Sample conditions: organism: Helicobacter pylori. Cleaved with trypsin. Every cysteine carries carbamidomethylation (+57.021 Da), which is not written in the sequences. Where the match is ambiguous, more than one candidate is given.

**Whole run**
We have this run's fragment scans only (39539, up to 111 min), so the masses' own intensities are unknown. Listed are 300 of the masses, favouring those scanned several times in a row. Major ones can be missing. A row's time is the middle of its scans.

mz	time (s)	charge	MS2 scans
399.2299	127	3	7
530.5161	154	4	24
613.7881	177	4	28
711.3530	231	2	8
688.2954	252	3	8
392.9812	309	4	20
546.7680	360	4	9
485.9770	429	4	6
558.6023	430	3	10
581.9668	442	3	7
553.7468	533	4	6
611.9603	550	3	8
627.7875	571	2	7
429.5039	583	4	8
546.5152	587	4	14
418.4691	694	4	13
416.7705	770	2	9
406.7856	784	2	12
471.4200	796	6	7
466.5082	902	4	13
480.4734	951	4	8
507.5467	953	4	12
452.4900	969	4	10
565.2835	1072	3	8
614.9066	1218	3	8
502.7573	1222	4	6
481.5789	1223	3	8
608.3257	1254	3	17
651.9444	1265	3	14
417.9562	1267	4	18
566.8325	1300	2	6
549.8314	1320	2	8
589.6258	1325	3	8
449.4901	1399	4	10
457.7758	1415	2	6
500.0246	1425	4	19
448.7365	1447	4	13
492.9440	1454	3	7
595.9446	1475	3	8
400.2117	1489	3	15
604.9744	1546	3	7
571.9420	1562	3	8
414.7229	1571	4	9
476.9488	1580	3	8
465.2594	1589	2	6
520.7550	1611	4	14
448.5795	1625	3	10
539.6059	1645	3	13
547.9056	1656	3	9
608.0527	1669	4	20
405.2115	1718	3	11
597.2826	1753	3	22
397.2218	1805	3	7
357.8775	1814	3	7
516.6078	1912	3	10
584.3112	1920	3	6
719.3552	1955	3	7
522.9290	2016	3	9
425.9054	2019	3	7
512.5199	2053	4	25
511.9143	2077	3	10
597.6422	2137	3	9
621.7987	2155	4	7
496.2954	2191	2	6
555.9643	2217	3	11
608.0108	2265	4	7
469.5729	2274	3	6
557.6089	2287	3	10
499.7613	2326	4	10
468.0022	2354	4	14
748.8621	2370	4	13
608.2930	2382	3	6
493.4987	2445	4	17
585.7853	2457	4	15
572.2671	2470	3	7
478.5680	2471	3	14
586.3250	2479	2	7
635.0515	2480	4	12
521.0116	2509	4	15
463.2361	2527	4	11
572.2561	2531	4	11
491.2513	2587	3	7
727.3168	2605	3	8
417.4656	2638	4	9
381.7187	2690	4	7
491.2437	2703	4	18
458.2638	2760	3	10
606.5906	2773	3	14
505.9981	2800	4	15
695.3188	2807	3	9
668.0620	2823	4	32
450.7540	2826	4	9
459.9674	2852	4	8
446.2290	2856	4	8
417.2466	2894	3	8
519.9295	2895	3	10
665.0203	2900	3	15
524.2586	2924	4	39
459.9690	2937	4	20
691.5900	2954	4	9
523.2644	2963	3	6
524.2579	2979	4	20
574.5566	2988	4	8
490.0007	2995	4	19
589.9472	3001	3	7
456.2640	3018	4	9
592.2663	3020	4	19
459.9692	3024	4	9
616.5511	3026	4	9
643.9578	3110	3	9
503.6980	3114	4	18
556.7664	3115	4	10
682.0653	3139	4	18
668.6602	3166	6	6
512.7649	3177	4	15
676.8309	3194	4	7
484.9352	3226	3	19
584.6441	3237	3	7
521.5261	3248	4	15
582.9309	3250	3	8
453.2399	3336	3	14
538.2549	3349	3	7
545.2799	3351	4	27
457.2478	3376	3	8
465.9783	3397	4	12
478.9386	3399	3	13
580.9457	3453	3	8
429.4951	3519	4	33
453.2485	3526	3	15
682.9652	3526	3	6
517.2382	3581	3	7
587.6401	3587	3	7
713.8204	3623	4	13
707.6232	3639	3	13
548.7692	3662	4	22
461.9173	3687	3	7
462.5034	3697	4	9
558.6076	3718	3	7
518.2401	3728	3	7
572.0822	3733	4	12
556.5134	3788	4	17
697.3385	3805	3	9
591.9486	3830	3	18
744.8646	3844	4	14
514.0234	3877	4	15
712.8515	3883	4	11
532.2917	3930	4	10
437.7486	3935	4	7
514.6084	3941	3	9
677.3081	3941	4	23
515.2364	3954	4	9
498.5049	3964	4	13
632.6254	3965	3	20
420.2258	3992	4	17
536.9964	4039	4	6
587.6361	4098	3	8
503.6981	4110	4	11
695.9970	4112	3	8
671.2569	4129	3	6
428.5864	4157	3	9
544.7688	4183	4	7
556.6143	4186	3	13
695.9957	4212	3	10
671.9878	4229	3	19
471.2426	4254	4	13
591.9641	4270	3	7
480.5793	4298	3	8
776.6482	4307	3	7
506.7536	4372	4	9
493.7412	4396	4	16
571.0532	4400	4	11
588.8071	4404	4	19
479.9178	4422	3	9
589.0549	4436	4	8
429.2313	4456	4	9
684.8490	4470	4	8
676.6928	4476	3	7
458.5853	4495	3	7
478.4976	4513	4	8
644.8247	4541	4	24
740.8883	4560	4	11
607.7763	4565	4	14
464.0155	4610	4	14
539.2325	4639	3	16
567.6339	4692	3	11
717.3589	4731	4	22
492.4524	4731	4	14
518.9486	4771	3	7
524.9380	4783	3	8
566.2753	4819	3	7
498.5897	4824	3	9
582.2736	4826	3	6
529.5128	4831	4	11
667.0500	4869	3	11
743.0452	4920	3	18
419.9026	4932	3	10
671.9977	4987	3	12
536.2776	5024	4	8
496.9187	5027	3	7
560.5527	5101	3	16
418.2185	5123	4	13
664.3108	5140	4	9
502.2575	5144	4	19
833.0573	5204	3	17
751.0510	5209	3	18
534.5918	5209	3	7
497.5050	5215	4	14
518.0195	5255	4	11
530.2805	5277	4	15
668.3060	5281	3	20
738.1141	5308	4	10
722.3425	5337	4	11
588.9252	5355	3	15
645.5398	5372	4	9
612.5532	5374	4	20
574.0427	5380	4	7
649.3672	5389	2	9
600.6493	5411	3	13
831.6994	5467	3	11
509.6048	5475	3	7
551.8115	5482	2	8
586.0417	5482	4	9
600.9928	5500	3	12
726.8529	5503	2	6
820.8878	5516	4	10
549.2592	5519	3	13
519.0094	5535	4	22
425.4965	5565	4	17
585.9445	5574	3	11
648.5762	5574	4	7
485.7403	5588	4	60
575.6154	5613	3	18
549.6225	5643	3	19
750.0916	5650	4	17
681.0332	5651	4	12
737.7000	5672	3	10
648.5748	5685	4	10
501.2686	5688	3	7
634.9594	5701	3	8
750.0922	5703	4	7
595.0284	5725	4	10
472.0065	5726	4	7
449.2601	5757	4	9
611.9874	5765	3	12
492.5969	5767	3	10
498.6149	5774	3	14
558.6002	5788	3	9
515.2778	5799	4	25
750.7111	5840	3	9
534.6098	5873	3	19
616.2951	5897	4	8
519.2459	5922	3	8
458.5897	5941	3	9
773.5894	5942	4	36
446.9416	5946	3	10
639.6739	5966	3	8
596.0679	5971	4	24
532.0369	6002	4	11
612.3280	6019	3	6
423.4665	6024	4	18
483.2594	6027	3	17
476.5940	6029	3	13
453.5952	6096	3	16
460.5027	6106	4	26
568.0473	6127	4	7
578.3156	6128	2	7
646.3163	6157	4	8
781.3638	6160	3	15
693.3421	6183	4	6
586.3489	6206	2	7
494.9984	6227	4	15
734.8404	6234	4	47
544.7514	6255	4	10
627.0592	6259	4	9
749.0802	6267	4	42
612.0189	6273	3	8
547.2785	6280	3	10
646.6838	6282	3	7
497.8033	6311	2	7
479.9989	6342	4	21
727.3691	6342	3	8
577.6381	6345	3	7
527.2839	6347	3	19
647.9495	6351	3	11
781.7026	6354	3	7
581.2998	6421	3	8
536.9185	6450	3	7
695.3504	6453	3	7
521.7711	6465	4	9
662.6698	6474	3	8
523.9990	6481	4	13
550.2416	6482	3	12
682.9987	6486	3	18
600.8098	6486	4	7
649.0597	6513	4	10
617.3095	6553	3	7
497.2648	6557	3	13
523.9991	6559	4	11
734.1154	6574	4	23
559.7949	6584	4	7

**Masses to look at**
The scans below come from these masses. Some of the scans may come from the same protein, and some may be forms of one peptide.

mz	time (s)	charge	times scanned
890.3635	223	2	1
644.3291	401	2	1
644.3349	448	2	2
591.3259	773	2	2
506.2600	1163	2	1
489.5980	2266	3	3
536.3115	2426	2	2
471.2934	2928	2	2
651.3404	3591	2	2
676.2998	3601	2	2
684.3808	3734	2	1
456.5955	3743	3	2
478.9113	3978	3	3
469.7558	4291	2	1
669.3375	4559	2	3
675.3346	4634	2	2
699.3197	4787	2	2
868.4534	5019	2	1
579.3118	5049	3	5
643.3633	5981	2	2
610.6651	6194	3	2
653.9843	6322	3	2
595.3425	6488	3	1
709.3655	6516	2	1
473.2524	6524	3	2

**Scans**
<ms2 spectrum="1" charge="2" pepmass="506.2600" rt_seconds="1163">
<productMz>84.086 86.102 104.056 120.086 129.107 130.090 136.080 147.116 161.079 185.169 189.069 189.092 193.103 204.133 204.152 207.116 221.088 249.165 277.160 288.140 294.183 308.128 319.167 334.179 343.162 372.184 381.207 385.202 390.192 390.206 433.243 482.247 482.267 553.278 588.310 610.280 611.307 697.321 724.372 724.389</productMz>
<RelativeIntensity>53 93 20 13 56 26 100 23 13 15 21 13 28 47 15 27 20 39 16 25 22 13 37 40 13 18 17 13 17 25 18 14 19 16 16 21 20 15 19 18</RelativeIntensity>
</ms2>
Top candidate: MGVLETSFK
Confidence: confident, 99%
Ion assignments: 104.056 a1+; 130.090 y1-NH3+; 147.116 y1+; 161.079 a2+; 189.069 b2+; 277.160 y2-NH3+; 288.140 b3+; 294.183 y2+; 381.207 y3+; 482.267 y4+; 611.307 y5+; 724.389 y6+

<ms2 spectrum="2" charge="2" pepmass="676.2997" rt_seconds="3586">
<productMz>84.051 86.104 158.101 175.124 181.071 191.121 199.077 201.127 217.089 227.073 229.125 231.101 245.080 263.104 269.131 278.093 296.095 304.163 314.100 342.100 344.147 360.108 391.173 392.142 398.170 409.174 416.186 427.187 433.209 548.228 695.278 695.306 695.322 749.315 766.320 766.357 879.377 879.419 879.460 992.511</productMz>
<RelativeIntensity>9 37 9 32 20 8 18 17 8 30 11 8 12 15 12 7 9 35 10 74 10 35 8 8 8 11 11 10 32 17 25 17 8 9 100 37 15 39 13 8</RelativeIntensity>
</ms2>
Top candidate: EDDLIAFDEER
Confidence: confident, 99%
Ion assignments: 175.124 y1+; 217.089 a2+; 227.073 b2-H2O+; 245.080 b2+; 263.104 FD internal; 304.163 y2+; 342.100 b3-H2O+; 344.147 DDL internal; 360.108 b3+; 392.142 FDE internal; 416.186 y3-NH3+; 433.209 y3+; 548.228 y4+; 695.306 y5+; 749.315 y6-NH3+; 766.357 y6+; 879.419 y7+; 992.511 y8+

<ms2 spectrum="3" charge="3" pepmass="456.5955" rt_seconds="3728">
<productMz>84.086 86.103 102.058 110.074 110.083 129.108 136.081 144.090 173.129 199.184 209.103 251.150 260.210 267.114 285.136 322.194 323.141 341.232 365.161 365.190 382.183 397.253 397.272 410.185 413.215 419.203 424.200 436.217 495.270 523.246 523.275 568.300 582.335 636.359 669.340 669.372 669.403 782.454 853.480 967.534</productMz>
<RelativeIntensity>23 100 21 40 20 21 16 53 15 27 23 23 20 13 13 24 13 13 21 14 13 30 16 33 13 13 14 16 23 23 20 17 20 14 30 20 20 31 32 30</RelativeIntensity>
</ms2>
Top candidate: SSLINALSNAHLK
Confidence: confident, 99%
Ion assignments: 110.074 immonium H; 323.141 NAH internal; 397.253 y3+; 410.185 SNAH internal; 568.300 b6-H2O+; 582.335 y5+; 669.372 y6+; 782.454 y7+; 853.480 y8+; 967.534 y9+

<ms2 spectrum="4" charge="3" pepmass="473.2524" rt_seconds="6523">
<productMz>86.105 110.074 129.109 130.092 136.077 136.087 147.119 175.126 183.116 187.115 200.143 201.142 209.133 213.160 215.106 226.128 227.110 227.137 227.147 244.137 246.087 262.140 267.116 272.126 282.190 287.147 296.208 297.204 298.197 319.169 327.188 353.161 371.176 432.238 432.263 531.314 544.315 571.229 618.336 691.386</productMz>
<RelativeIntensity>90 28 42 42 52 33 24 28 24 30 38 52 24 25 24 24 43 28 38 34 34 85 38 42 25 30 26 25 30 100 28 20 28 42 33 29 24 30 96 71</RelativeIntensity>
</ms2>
Top candidate: VDGVMNAISVIGDK
Confidence: confident, 99%
Ion assignments: 187.115 a2+; 215.106 b2+; 244.137 a3+; 262.140 y2+; 272.126 b3+; 319.169 y3+; 432.238 y4+; 531.314 y5+; 618.336 y6+

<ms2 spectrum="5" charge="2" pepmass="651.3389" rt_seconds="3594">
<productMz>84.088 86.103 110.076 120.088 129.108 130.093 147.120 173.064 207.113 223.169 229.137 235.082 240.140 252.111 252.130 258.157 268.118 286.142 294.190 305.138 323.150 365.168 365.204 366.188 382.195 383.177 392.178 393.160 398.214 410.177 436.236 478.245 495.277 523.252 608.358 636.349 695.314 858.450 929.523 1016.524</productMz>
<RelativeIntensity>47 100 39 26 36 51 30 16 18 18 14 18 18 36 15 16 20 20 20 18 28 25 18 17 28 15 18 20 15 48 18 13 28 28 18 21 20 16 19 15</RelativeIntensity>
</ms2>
Top candidate: DGLSANHILSFK
Confidence: fairly confident, 90%
Ion assignments: 286.142 b3+; 294.190 y2+; 695.314 b7+; 858.450 y7+; 929.523 y8+; 1016.524 y9+

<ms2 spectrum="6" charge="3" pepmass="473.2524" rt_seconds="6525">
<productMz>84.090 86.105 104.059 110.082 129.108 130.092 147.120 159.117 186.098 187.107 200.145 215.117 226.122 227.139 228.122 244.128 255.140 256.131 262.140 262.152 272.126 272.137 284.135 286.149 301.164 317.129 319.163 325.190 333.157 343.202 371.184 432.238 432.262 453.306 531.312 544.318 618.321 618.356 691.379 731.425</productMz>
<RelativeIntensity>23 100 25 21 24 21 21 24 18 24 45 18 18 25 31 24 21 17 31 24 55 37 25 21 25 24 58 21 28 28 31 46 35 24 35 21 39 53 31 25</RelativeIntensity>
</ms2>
Same precursor as scan 4 and at about the same time. The peaks in common include that scan's b3+, y2+, y3+, y4+ and y5+.
Top candidate: VDGVMNAISVIGDK
Confidence: confident, 99%
Ion assignments: 187.107 a2+; 244.128 a3+; 262.140 y2+; 272.126 b3+; 301.164 y6-NH3++; 317.129 MNA internal; 319.163 y3+; 343.202 a4+; 371.184 b4+; 432.238 y4+; 531.312 y5+; 618.356 y6+; 731.425 y7+

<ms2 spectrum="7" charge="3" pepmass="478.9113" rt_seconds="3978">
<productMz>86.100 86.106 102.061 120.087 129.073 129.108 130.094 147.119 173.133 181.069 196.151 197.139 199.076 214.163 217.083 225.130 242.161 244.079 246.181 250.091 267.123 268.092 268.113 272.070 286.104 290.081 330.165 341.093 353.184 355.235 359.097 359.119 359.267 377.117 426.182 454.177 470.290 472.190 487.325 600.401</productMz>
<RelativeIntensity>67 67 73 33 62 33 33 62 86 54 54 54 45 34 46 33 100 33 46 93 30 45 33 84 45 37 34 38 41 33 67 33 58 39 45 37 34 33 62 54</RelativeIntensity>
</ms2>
Top candidate: ECSIESEIQIVK
Confidence: confident, 99%
Ion assignments: 246.181 y2+; 272.070 b2-H2O+; 290.081 b2+; 330.165 SIE internal; 355.235 IQI internal; 359.097 b3-H2O+; 359.267 y3+; 377.117 b3+; 472.190 b4-H2O+; 487.325 y4+; 600.401 y5+

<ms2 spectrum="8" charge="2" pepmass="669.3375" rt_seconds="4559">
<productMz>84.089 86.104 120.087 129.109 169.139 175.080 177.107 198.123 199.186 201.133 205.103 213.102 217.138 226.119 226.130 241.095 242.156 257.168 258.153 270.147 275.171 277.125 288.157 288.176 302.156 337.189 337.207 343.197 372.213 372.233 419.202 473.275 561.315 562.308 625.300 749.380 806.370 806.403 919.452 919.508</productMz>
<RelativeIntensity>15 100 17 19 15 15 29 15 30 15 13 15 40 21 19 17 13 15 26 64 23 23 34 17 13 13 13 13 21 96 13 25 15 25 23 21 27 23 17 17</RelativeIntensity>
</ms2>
Top candidate: SSLMLGFETPQK
Confidence: confident, 99%
Ion assignments: 258.153 y2-NH3+; 270.147 b3-H2O+; 275.171 y2+; 288.157 b3+; 302.156 MLG internal; 372.233 y3+; 419.202 b4+; 473.275 y4+; 749.380 y6+; 806.403 y7+; 919.508 y8+

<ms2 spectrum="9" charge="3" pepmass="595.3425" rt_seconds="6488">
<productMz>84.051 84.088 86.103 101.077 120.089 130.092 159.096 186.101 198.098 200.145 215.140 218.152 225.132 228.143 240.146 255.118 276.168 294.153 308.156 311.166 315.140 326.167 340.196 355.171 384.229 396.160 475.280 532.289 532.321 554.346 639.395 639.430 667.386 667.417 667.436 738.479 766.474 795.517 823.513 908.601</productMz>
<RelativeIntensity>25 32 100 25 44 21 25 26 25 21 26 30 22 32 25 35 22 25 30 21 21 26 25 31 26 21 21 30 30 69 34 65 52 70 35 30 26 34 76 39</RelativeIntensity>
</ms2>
Top candidate: RLNIGLVGLGCVGSAVAK
Confidence: fairly confident, 90%
Ion assignments: 218.152 y2+; 384.229 b3+; 475.280 y5+; 532.321 y6+; 554.346 b5+; 639.430 a6+; 667.417 b6+; 766.474 b7+; 795.517 a8+; 823.513 b8+

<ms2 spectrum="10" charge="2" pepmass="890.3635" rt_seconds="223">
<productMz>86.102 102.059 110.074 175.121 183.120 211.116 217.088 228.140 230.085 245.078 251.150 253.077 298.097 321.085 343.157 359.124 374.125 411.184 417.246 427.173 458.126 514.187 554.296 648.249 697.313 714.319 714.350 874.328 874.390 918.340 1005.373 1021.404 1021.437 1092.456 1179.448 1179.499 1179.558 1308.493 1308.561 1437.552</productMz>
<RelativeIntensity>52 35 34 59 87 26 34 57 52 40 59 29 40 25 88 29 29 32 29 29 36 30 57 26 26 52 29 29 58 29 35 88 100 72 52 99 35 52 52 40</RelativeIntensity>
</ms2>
Top candidate: LNDEESAFCCHLER
Confidence: confident, 99%
Ion assignments: 110.074 immonium H; 175.121 y1+; 211.116 b2-NH3+; 228.140 b2+; 245.078 DE internal; 251.150 HL internal; 298.097 CH internal; 343.157 b3+; 359.124 NDE internal; 374.125 DEE internal; 411.184 CHL internal; 417.246 y3+; 458.126 CCH internal; 554.296 y4+; 697.313 y5-NH3+; 714.350 y5+; 874.390 y6+; 1021.437 y7+; 1092.456 y8+; 1179.499 y9+; 1308.561 y10+; 1437.552 y11+

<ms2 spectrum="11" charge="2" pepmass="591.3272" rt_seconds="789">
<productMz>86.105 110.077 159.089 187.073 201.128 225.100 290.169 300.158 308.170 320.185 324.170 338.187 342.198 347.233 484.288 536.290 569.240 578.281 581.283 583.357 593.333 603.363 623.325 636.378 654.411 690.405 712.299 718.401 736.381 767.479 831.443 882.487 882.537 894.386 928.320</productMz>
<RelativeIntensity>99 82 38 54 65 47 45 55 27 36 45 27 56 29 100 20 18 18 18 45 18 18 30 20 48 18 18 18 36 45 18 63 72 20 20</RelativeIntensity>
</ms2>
Top candidate: GEIDLAVHSLK
Confidence: confident, 99%
Ion assignments: 187.073 b2+; 300.158 b3+; 308.170 AVH internal; 324.170 VHS internal; 338.187 HSL internal; 347.233 y3+; 484.288 y4+; 581.283 b6-H2O+; 583.357 y5+; 636.378 y6-H2O+; 654.411 y6+; 767.479 y7+; 882.487 y8+

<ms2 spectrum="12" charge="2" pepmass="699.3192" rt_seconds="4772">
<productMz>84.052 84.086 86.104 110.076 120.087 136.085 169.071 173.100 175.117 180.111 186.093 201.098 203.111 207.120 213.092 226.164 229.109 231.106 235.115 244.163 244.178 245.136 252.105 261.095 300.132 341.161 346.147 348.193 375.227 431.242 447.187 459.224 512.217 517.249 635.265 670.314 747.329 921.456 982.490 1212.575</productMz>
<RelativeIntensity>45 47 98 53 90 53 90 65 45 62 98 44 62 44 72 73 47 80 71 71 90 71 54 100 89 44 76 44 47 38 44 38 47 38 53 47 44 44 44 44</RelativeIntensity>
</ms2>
Top candidate: GQTESFIMEMPK
Confidence: fairly confident, 90%
Ion assignments: 186.093 b2+; 244.163 y2+; 635.265 y5+; 982.490 y8+; 1212.575 y10+

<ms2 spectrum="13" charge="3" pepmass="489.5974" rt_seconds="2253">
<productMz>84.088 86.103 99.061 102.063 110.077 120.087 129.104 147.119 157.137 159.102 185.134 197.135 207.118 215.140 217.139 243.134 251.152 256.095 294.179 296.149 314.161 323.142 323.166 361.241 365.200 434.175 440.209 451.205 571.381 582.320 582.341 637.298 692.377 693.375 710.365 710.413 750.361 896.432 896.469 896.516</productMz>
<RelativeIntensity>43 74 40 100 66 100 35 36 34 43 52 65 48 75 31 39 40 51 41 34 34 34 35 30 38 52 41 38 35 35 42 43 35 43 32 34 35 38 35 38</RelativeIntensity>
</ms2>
Top candidate: GSELALWQANHIK
Confidence: fairly confident, 90%
Ion assignments: 129.104 y1-H2O+; 256.095 b3-H2O+; 440.209 b5-H2O+; 582.341 y5+; 693.375 y6-NH3+; 710.413 y6+; 896.469 y7+

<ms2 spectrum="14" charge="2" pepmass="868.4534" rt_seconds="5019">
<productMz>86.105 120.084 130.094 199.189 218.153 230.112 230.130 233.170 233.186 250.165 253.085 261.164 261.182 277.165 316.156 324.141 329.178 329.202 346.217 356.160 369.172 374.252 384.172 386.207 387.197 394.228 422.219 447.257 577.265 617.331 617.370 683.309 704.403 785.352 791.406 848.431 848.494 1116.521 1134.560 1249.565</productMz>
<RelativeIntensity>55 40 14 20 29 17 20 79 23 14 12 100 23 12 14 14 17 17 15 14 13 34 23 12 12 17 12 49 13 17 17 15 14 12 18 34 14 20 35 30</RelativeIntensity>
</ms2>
Top candidate: FLILDGTQGSSGLTQAK
Confidence: confident, 99%
Ion assignments: 120.084 a1+; 218.153 y2+; 230.112 TQ internal; 233.170 a2+; 261.164 b2+; 329.178 y3-NH3+; 346.217 y3+; 374.252 b3+; 387.197 y8-H2O++; 447.257 y4+; 617.370 y6+; 704.403 y7+; 791.406 y8+; 848.431 y9+; 1116.521 y12-H2O+; 1134.560 y12+; 1249.565 y13+

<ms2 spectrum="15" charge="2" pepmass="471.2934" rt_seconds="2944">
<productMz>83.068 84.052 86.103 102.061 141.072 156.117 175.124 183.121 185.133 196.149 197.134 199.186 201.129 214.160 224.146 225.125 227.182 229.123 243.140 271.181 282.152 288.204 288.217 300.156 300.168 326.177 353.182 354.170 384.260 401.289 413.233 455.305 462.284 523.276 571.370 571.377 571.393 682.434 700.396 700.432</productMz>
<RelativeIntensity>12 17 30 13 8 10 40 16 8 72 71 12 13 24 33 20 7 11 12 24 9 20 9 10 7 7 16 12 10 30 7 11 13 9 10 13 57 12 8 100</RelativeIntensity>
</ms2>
Top candidate: QLEVALLR
Confidence: confident, 99%
Ion assignments: 175.124 y1+; 185.133 AL internal; 214.160 a2+; 225.125 b2-NH3+; 229.123 EV internal; 243.140 LE internal; 271.181 y2-NH3+; 288.204 y2+; 300.156 EVA internal; 353.182 b3-H2O+; 354.170 b3-NH3+; 384.260 y3-NH3+; 401.289 y3+; 455.305 y4-NH3+; 462.284 precursor-H2O++; 571.393 y5+; 682.434 y6-H2O+; 700.432 y6+

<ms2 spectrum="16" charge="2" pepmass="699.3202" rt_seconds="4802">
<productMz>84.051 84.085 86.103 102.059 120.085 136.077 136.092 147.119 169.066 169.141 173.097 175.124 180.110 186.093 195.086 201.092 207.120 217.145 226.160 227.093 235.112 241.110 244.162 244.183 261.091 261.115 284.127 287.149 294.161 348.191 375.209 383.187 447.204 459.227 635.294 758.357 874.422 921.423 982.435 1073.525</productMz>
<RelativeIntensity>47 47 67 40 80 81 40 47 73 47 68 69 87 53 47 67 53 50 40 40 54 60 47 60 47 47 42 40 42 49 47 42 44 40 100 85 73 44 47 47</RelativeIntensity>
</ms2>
Top candidate: GQTESFIMEMPK
Confidence: fairly confident, 90%
Ion assignments: 102.059 immonium E; 147.119 y1+; 169.066 b2-NH3+; 186.093 b2+; 226.160 y2-H2O+; 244.162 y2+; 375.209 y3+; 635.294 y5+; 982.435 y8+

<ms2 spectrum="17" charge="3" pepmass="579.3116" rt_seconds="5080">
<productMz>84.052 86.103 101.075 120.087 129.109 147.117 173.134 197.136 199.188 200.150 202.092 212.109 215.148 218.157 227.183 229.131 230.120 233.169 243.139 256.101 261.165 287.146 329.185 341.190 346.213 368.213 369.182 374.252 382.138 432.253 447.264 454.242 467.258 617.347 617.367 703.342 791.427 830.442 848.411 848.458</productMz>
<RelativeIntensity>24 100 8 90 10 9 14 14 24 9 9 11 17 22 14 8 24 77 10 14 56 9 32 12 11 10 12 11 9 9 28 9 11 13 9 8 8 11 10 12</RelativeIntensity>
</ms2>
The same neutral mass as scan 14, at another charge. The peaks in common include scan 14's b2+, b3+, y2+, y3+, y4+ and y6+.
Top candidate: FLILDGTQGSSGLTQAK
Confidence: confident, 99%
Ion assignments: 101.075 immonium Q; 120.087 a1+; 147.117 y1+; 218.157 y2+; 233.169 a2+; 261.165 b2+; 329.185 y3-NH3+; 346.213 y3+; 374.252 b3+; 447.264 y4+; 617.367 y6+; 791.427 y8+; 830.442 y9-H2O+; 848.458 y9+

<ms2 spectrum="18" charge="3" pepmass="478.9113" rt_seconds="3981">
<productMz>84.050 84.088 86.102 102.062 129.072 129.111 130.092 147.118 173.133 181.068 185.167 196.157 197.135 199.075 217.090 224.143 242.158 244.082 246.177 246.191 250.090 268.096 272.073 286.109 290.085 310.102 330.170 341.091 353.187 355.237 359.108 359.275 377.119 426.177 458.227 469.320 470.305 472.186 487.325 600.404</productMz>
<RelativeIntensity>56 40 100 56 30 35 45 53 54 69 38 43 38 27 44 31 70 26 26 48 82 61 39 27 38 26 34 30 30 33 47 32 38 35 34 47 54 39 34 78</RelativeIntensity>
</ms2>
The same precursor as scan 7 and at about the same time. The peaks in common include scan 7's b2+, b3+, y2+, y3+, y4+ and y5+.
Top candidate: ECSIESEIQIVK
Confidence: confident, 99%
Ion assignments: 130.092 y1-NH3+; 147.118 y1+; 246.177 y2+; 272.073 b2-H2O+; 290.085 b2+; 330.170 SIE internal; 355.237 IQI internal; 359.108 b3-H2O+; 359.275 y3+; 377.119 b3+; 458.227 SEIQ internal; 469.320 y4-H2O+; 470.305 y4-NH3+; 472.186 b4-H2O+; 487.325 y4+; 600.404 y5+

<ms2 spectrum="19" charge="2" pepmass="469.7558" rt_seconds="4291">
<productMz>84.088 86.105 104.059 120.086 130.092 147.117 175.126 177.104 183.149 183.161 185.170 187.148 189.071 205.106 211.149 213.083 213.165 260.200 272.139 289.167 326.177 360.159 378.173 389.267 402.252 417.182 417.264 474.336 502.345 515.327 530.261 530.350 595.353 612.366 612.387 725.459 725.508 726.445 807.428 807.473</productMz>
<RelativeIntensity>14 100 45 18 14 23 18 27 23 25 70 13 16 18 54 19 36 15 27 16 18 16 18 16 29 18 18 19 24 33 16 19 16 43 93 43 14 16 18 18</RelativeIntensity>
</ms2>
Top candidate: MGFETLIK
Confidence: tentative, 60%
Close rivals: MGFETLLK [doubtful, 30%]
These differ only by I and L, which have the same mass.
Ion assignments, taking the likeliest candidate: 147.117 y1+; 189.071 b2+; 260.200 y2+; 474.336 y4+; 807.473 y7+

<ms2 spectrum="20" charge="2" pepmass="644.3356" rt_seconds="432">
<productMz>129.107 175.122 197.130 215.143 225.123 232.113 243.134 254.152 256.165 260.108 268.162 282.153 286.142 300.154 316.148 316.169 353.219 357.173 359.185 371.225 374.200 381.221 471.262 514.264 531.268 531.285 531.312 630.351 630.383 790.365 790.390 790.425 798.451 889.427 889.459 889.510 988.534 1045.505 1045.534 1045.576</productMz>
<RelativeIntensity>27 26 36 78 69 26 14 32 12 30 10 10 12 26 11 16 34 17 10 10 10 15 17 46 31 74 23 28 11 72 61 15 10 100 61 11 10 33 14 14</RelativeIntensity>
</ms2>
Top candidate: ELGVVCVPTSAR
Confidence: confident, 99%
Ion assignments: 175.122 y1+; 197.130 VP internal; 215.143 a2+; 225.123 b2-H2O+; 232.113 VC-CO internal; 243.134 b2+; 256.165 GVV internal; 260.108 VC internal; 282.153 b3-H2O+; 286.142 PTS internal; 300.154 b3+; 316.169 y3-NH3+; 357.173 PTSA internal; 381.221 b4-H2O+; 514.264 y5-NH3+; 531.285 y5+; 630.351 y6+; 790.390 y7+; 889.459 y8+; 988.534 y9+; 1045.534 y10+

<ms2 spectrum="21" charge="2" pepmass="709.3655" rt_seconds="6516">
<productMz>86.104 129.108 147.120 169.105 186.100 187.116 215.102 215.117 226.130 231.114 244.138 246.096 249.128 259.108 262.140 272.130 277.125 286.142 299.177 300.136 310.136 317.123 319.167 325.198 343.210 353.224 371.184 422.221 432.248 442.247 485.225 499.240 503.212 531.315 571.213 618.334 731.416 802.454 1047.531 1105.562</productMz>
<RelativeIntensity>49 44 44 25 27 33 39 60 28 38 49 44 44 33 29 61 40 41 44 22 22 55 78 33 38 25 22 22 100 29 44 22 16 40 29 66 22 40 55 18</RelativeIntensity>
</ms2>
The same neutral mass as scan 4, in a different charge state and at about the same time. The peaks in common include scan 4's b2+, b3+, y2+, y3+, y4+, y5+ and y6+.
Top candidate: VDGVMNAISVIGDK
Confidence: confident, 99%
Ion assignments: 215.102 b2+; 244.138 a3+; 262.140 y2+; 272.130 b3+; 286.142 IGD internal; 317.123 MNA internal; 319.167 y3+; 371.184 b4+; 432.248 y4+; 531.315 y5+; 618.334 y6+; 731.416 y7+; 802.454 y8+; 1047.531 y10+

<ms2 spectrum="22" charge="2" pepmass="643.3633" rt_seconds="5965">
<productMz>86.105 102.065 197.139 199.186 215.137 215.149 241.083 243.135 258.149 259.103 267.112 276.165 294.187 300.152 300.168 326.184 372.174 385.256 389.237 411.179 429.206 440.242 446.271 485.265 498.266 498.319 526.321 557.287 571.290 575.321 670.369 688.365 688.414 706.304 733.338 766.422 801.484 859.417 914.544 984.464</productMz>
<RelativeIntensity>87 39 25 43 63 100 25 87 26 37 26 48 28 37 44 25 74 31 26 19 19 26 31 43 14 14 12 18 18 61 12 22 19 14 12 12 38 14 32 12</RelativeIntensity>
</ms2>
Top candidate: LEEILIEGIEK
Confidence: confident, 99%
Ion assignments: 215.137 a2+; 243.135 b2+; 258.149 y2-H2O+; 276.165 y2+; 300.152 IEG internal; 372.174 b3+; 389.237 y3+; 429.206 EGIE internal; 446.271 y4+; 485.265 b4+; 557.287 y5-H2O+; 575.321 y5+; 670.369 y6-H2O+; 688.365 y6+; 801.484 y7+; 914.544 y8+

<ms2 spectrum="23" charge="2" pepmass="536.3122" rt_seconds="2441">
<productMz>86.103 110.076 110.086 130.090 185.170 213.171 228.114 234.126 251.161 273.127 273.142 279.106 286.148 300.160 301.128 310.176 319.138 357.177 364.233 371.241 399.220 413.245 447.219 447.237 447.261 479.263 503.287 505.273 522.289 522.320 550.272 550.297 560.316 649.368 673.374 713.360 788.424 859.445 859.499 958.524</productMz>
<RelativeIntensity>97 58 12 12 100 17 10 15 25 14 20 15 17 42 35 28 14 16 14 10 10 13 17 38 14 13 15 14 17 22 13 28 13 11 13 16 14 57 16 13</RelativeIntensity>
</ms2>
Top candidate: LVADLLHYK
Confidence: confident, 99%
Ion assignments: 310.176 y2+; 364.233 LLH internal; 399.220 b4+; 447.237 y3+; 479.263 DLLH internal; 560.316 y4+; 788.424 y6+; 859.445 y7+; 958.524 y8+

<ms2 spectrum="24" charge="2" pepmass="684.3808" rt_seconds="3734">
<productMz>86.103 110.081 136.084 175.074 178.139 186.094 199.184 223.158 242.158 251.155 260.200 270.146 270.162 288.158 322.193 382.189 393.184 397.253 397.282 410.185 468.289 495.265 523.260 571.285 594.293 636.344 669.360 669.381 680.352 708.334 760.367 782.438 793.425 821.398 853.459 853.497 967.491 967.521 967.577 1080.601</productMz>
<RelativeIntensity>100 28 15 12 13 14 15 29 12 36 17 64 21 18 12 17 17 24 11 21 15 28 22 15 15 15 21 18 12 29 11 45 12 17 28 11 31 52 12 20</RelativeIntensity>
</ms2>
The same neutral mass as scan 3, at another charge and at about the same time. Shared peaks include that scan's y3+, y6+, y7+, y8+ and y9+.
Top candidate: SSLINALSNAHLK
Confidence: confident, 99%
Ion assignments: 175.074 b2+; 260.200 y2+; 270.146 b3-H2O+; 288.158 b3+; 397.253 y3+; 468.289 y4+; 669.360 y6+; 782.438 y7+; 853.497 y8+; 967.521 y9+; 1080.601 y10+

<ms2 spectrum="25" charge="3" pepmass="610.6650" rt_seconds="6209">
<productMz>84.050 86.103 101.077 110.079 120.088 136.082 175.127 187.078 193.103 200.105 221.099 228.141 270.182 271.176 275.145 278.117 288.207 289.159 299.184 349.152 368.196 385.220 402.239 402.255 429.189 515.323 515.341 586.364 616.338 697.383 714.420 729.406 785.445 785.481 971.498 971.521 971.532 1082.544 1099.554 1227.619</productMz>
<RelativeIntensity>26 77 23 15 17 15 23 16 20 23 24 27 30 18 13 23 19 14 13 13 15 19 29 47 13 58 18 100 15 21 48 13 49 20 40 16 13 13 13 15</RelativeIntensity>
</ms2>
Top candidate: VGIIGYGAQGEAQALNLR
Confidence: confident, 99%
Ion assignments: 270.182 b3+; 271.176 y2-NH3+; 288.207 y2+; 349.152 GYGA internal; 385.220 y3-NH3+; 402.239 y3+; 515.323 y4+; 586.364 y5+; 697.383 y6-NH3+; 714.420 y6+; 785.445 y7+; 971.532 y9+; 1082.544 y10-NH3+; 1099.554 y10+; 1227.619 y12+

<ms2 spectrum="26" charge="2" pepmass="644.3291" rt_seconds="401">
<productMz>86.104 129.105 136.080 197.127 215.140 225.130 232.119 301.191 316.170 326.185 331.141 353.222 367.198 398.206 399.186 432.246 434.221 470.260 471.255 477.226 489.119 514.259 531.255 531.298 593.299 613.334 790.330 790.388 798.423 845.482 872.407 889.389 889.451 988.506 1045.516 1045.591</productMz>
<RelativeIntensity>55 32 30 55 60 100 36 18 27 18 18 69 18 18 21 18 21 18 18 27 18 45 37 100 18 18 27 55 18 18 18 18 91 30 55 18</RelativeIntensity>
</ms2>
The same precursor as scan 20. Shared peaks include scan 20's y5+, y7+, y8+ and y10+.
Top candidate: ELGVVCVPTSAR
Confidence: confident, 99%
Ion assignments: 197.127 VP internal; 215.140 a2+; 225.130 b2-H2O+; 316.170 y3-NH3+; 434.221 y4+; 514.259 y5-NH3+; 531.298 y5+; 613.334 y6-NH3+; 790.388 y7+; 872.407 y8-NH3+; 889.451 y8+; 988.506 y9+; 1045.516 y10+

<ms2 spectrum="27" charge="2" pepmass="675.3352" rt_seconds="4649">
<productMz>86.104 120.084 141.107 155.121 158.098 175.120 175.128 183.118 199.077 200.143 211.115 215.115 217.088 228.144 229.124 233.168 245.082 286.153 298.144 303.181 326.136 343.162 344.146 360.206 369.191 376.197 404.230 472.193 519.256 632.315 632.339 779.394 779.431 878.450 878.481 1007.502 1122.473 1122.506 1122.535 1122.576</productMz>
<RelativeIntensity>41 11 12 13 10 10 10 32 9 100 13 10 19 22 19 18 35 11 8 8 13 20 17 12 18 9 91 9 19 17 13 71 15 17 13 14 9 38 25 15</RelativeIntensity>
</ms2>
Top candidate: NIDEVFIDTAGR
Confidence: confident, 99%
Ion assignments: 158.098 y1-NH3+; 175.120 y1+; 200.143 a2+; 211.115 b2-NH3+; 215.115 y2-NH3+; 229.124 ID internal; 245.082 DE internal; 286.153 y3-NH3+; 303.181 y3+; 326.136 b3-NH3+; 343.162 b3+; 344.146 DEV internal; 404.230 y4+; 472.193 b4+; 519.256 y5+; 632.339 y6+; 779.394 y7+; 878.481 y8+; 1007.502 y9+; 1122.535 y10+

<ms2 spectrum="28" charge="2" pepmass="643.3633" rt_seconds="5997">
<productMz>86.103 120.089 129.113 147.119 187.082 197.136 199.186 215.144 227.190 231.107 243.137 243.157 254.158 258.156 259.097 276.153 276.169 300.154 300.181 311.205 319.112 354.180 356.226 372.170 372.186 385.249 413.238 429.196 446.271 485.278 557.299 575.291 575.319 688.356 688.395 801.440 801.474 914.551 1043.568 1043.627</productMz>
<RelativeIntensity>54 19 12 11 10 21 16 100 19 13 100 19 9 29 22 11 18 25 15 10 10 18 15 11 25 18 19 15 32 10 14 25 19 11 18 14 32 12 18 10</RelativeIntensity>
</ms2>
Same precursor as scan 22. Recurring here: scan 22's b2+, b3+, y4+, y7+ and y8+.
Top candidate: LEEILIEGIEK
Confidence: confident, 99%
Ion assignments: 147.119 y1+; 215.144 a2+; 243.137 b2+; 258.156 y2-H2O+; 259.097 EE internal; 276.153 y2+; 300.154 IEG internal; 354.180 b3-H2O+; 356.226 EIL internal; 372.170 b3+; 413.238 LIEG internal; 429.196 EGIE internal; 446.271 y4+; 485.278 b4+; 557.299 y5-H2O+; 575.291 y5+; 688.395 y6+; 801.474 y7+; 914.551 y8+; 1043.627 y9+

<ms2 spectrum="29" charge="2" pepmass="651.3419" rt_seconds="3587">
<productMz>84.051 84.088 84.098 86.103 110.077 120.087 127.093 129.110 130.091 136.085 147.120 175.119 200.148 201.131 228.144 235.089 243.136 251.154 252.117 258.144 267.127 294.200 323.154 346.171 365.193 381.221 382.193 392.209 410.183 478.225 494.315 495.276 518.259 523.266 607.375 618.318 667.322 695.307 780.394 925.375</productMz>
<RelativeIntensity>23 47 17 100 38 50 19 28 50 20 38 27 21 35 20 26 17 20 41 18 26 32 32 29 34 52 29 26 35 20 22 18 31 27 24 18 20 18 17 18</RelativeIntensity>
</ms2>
Top candidate: DGLSANHILSFK
Confidence: fairly confident, 90%
Ion assignments: 130.091 y1-NH3+; 258.144 a3+; 381.221 y3+; 494.315 y4+; 607.375 y5+; 667.322 a7+; 695.307 b7+

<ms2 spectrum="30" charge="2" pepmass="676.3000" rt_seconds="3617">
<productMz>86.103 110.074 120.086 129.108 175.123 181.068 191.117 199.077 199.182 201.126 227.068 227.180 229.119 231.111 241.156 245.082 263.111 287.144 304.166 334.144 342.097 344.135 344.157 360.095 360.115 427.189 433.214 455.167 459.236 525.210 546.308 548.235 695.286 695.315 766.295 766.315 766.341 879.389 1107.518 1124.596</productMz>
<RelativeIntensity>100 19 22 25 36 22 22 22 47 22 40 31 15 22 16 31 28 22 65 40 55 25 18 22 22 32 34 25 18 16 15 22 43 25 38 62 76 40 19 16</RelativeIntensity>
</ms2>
The same precursor as scan 2. Shared peaks include that scan's b2+, y1+, y2+, y3+, y4+ and y6+.
Top candidate: EDDLIAFDEER
Confidence: confident, 99%
Ion assignments: 175.123 y1+; 199.182 LI-CO internal; 201.126 DL-CO internal; 227.068 b2-H2O+; 227.180 LI internal; 229.119 DL internal; 245.082 b2+; 287.144 y2-NH3+; 304.166 y2+; 334.144 AFD internal; 342.097 b3-H2O+; 360.095 b3+; 433.214 y3+; 455.167 b4-H2O+; 548.235 y4+; 695.286 y5+; 766.341 y6+; 879.389 y7+; 1107.518 y9+

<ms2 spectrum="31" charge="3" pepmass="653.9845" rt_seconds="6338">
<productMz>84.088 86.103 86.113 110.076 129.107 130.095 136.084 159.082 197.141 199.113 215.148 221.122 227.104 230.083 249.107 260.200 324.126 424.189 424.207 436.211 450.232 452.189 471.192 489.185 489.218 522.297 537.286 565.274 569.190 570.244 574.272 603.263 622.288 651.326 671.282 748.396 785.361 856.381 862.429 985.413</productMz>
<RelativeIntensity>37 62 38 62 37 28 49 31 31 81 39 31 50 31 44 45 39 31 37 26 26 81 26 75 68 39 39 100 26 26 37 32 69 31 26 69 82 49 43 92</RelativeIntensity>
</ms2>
Top candidate: DAQHLGYAELNPEFDIK
Confidence: confident, 99%
Ion assignments: 159.082 a2+; 260.200 y2+; 424.189 a4+; 452.189 b4+; 522.297 y4+; 537.286 a5+; 565.274 b5+; 622.288 b6+; 651.326 y5+; 748.396 y6+; 785.361 b7+; 856.381 b8+; 862.429 y7+; 985.413 b9+

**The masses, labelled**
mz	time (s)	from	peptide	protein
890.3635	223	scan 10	LNDEESAFCCHLER	hemC
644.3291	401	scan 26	ELGVVCVPTSAR	feoB
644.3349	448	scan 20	ELGVVCVPTSAR	feoB
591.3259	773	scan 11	GEIDLAVHSLK	hemC
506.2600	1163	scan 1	MGVLETSFK	ilvC
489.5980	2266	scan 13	GSELALWQANHIK	hemC
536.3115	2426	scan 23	LVADLLHYK	ilvC
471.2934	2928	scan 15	QLEVALLR	ftsY
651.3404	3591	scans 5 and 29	DGLSANHILSFK	hom
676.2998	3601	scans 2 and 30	EDDLIAFDEER	ftsY
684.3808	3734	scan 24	SSLINALSNAHLK	feoB
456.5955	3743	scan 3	SSLINALSNAHLK	feoB
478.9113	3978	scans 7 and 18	ECSIESEIQIVK	a variant or close relative of hemC
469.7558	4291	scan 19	MGFETLIK (I or L uncertain)	ilvC
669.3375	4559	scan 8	SSLMLGFETPQK	hom
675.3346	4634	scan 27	NIDEVFIDTAGR	ftsY
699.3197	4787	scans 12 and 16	GQTESFIMEMPK	feoB
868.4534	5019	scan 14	FLILDGTQGSSGLTQAK	ftsY
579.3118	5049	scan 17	FLILDGTQGSSGLTQAK	ftsY
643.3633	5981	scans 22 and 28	LEEILIEGIEK	hom
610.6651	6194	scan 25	VGIIGYGAQGEAQALNLR	ilvC
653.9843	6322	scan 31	DAQHLGYAELNPEFDIK	hom
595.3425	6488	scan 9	RLNIGLVGLGCVGSAVAK	a variant or close relative of hom
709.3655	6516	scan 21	VDGVMNAISVIGDK	hom
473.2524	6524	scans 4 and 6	VDGVMNAISVIGDK	hom

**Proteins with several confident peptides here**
- Scans 1, 19, 23 and 25: 4 peptides of Ketol-acid reductoisomerase (NADP(+)) (ilvC, O25097). These scans cover residues 21-38, 179-187, 211-218 and 236-244 of its 330 residues.
- Scans 2, 14, 15, 17, 27 and 30: 4 peptides of Signal recognition particle receptor FtsY (ftsY, Q9ZL80). These scans cover residues 59-66, 168-179, 209-225 and 270-280 of its 293 residues.
- Scans 3, 12, 16, 20, 24 and 26: 3 peptides of Ferrous iron transport protein B (feoB, A0A7K1P232). These scans cover residues 17-29, 136-147 and 418-429 of its 642 residues.
- Scans 4, 5, 6, 8, 9, 21, 22, 28, 29 and 31: 6 peptides of Homoserine dehydrogenase (hom, Q9ZL20) or of its close relatives.
- Scans 7, 10, 11, 13 and 18: 4 peptides of Porphobilinogen deaminase (hemC, A0ABD7CAS7) or of its close relatives.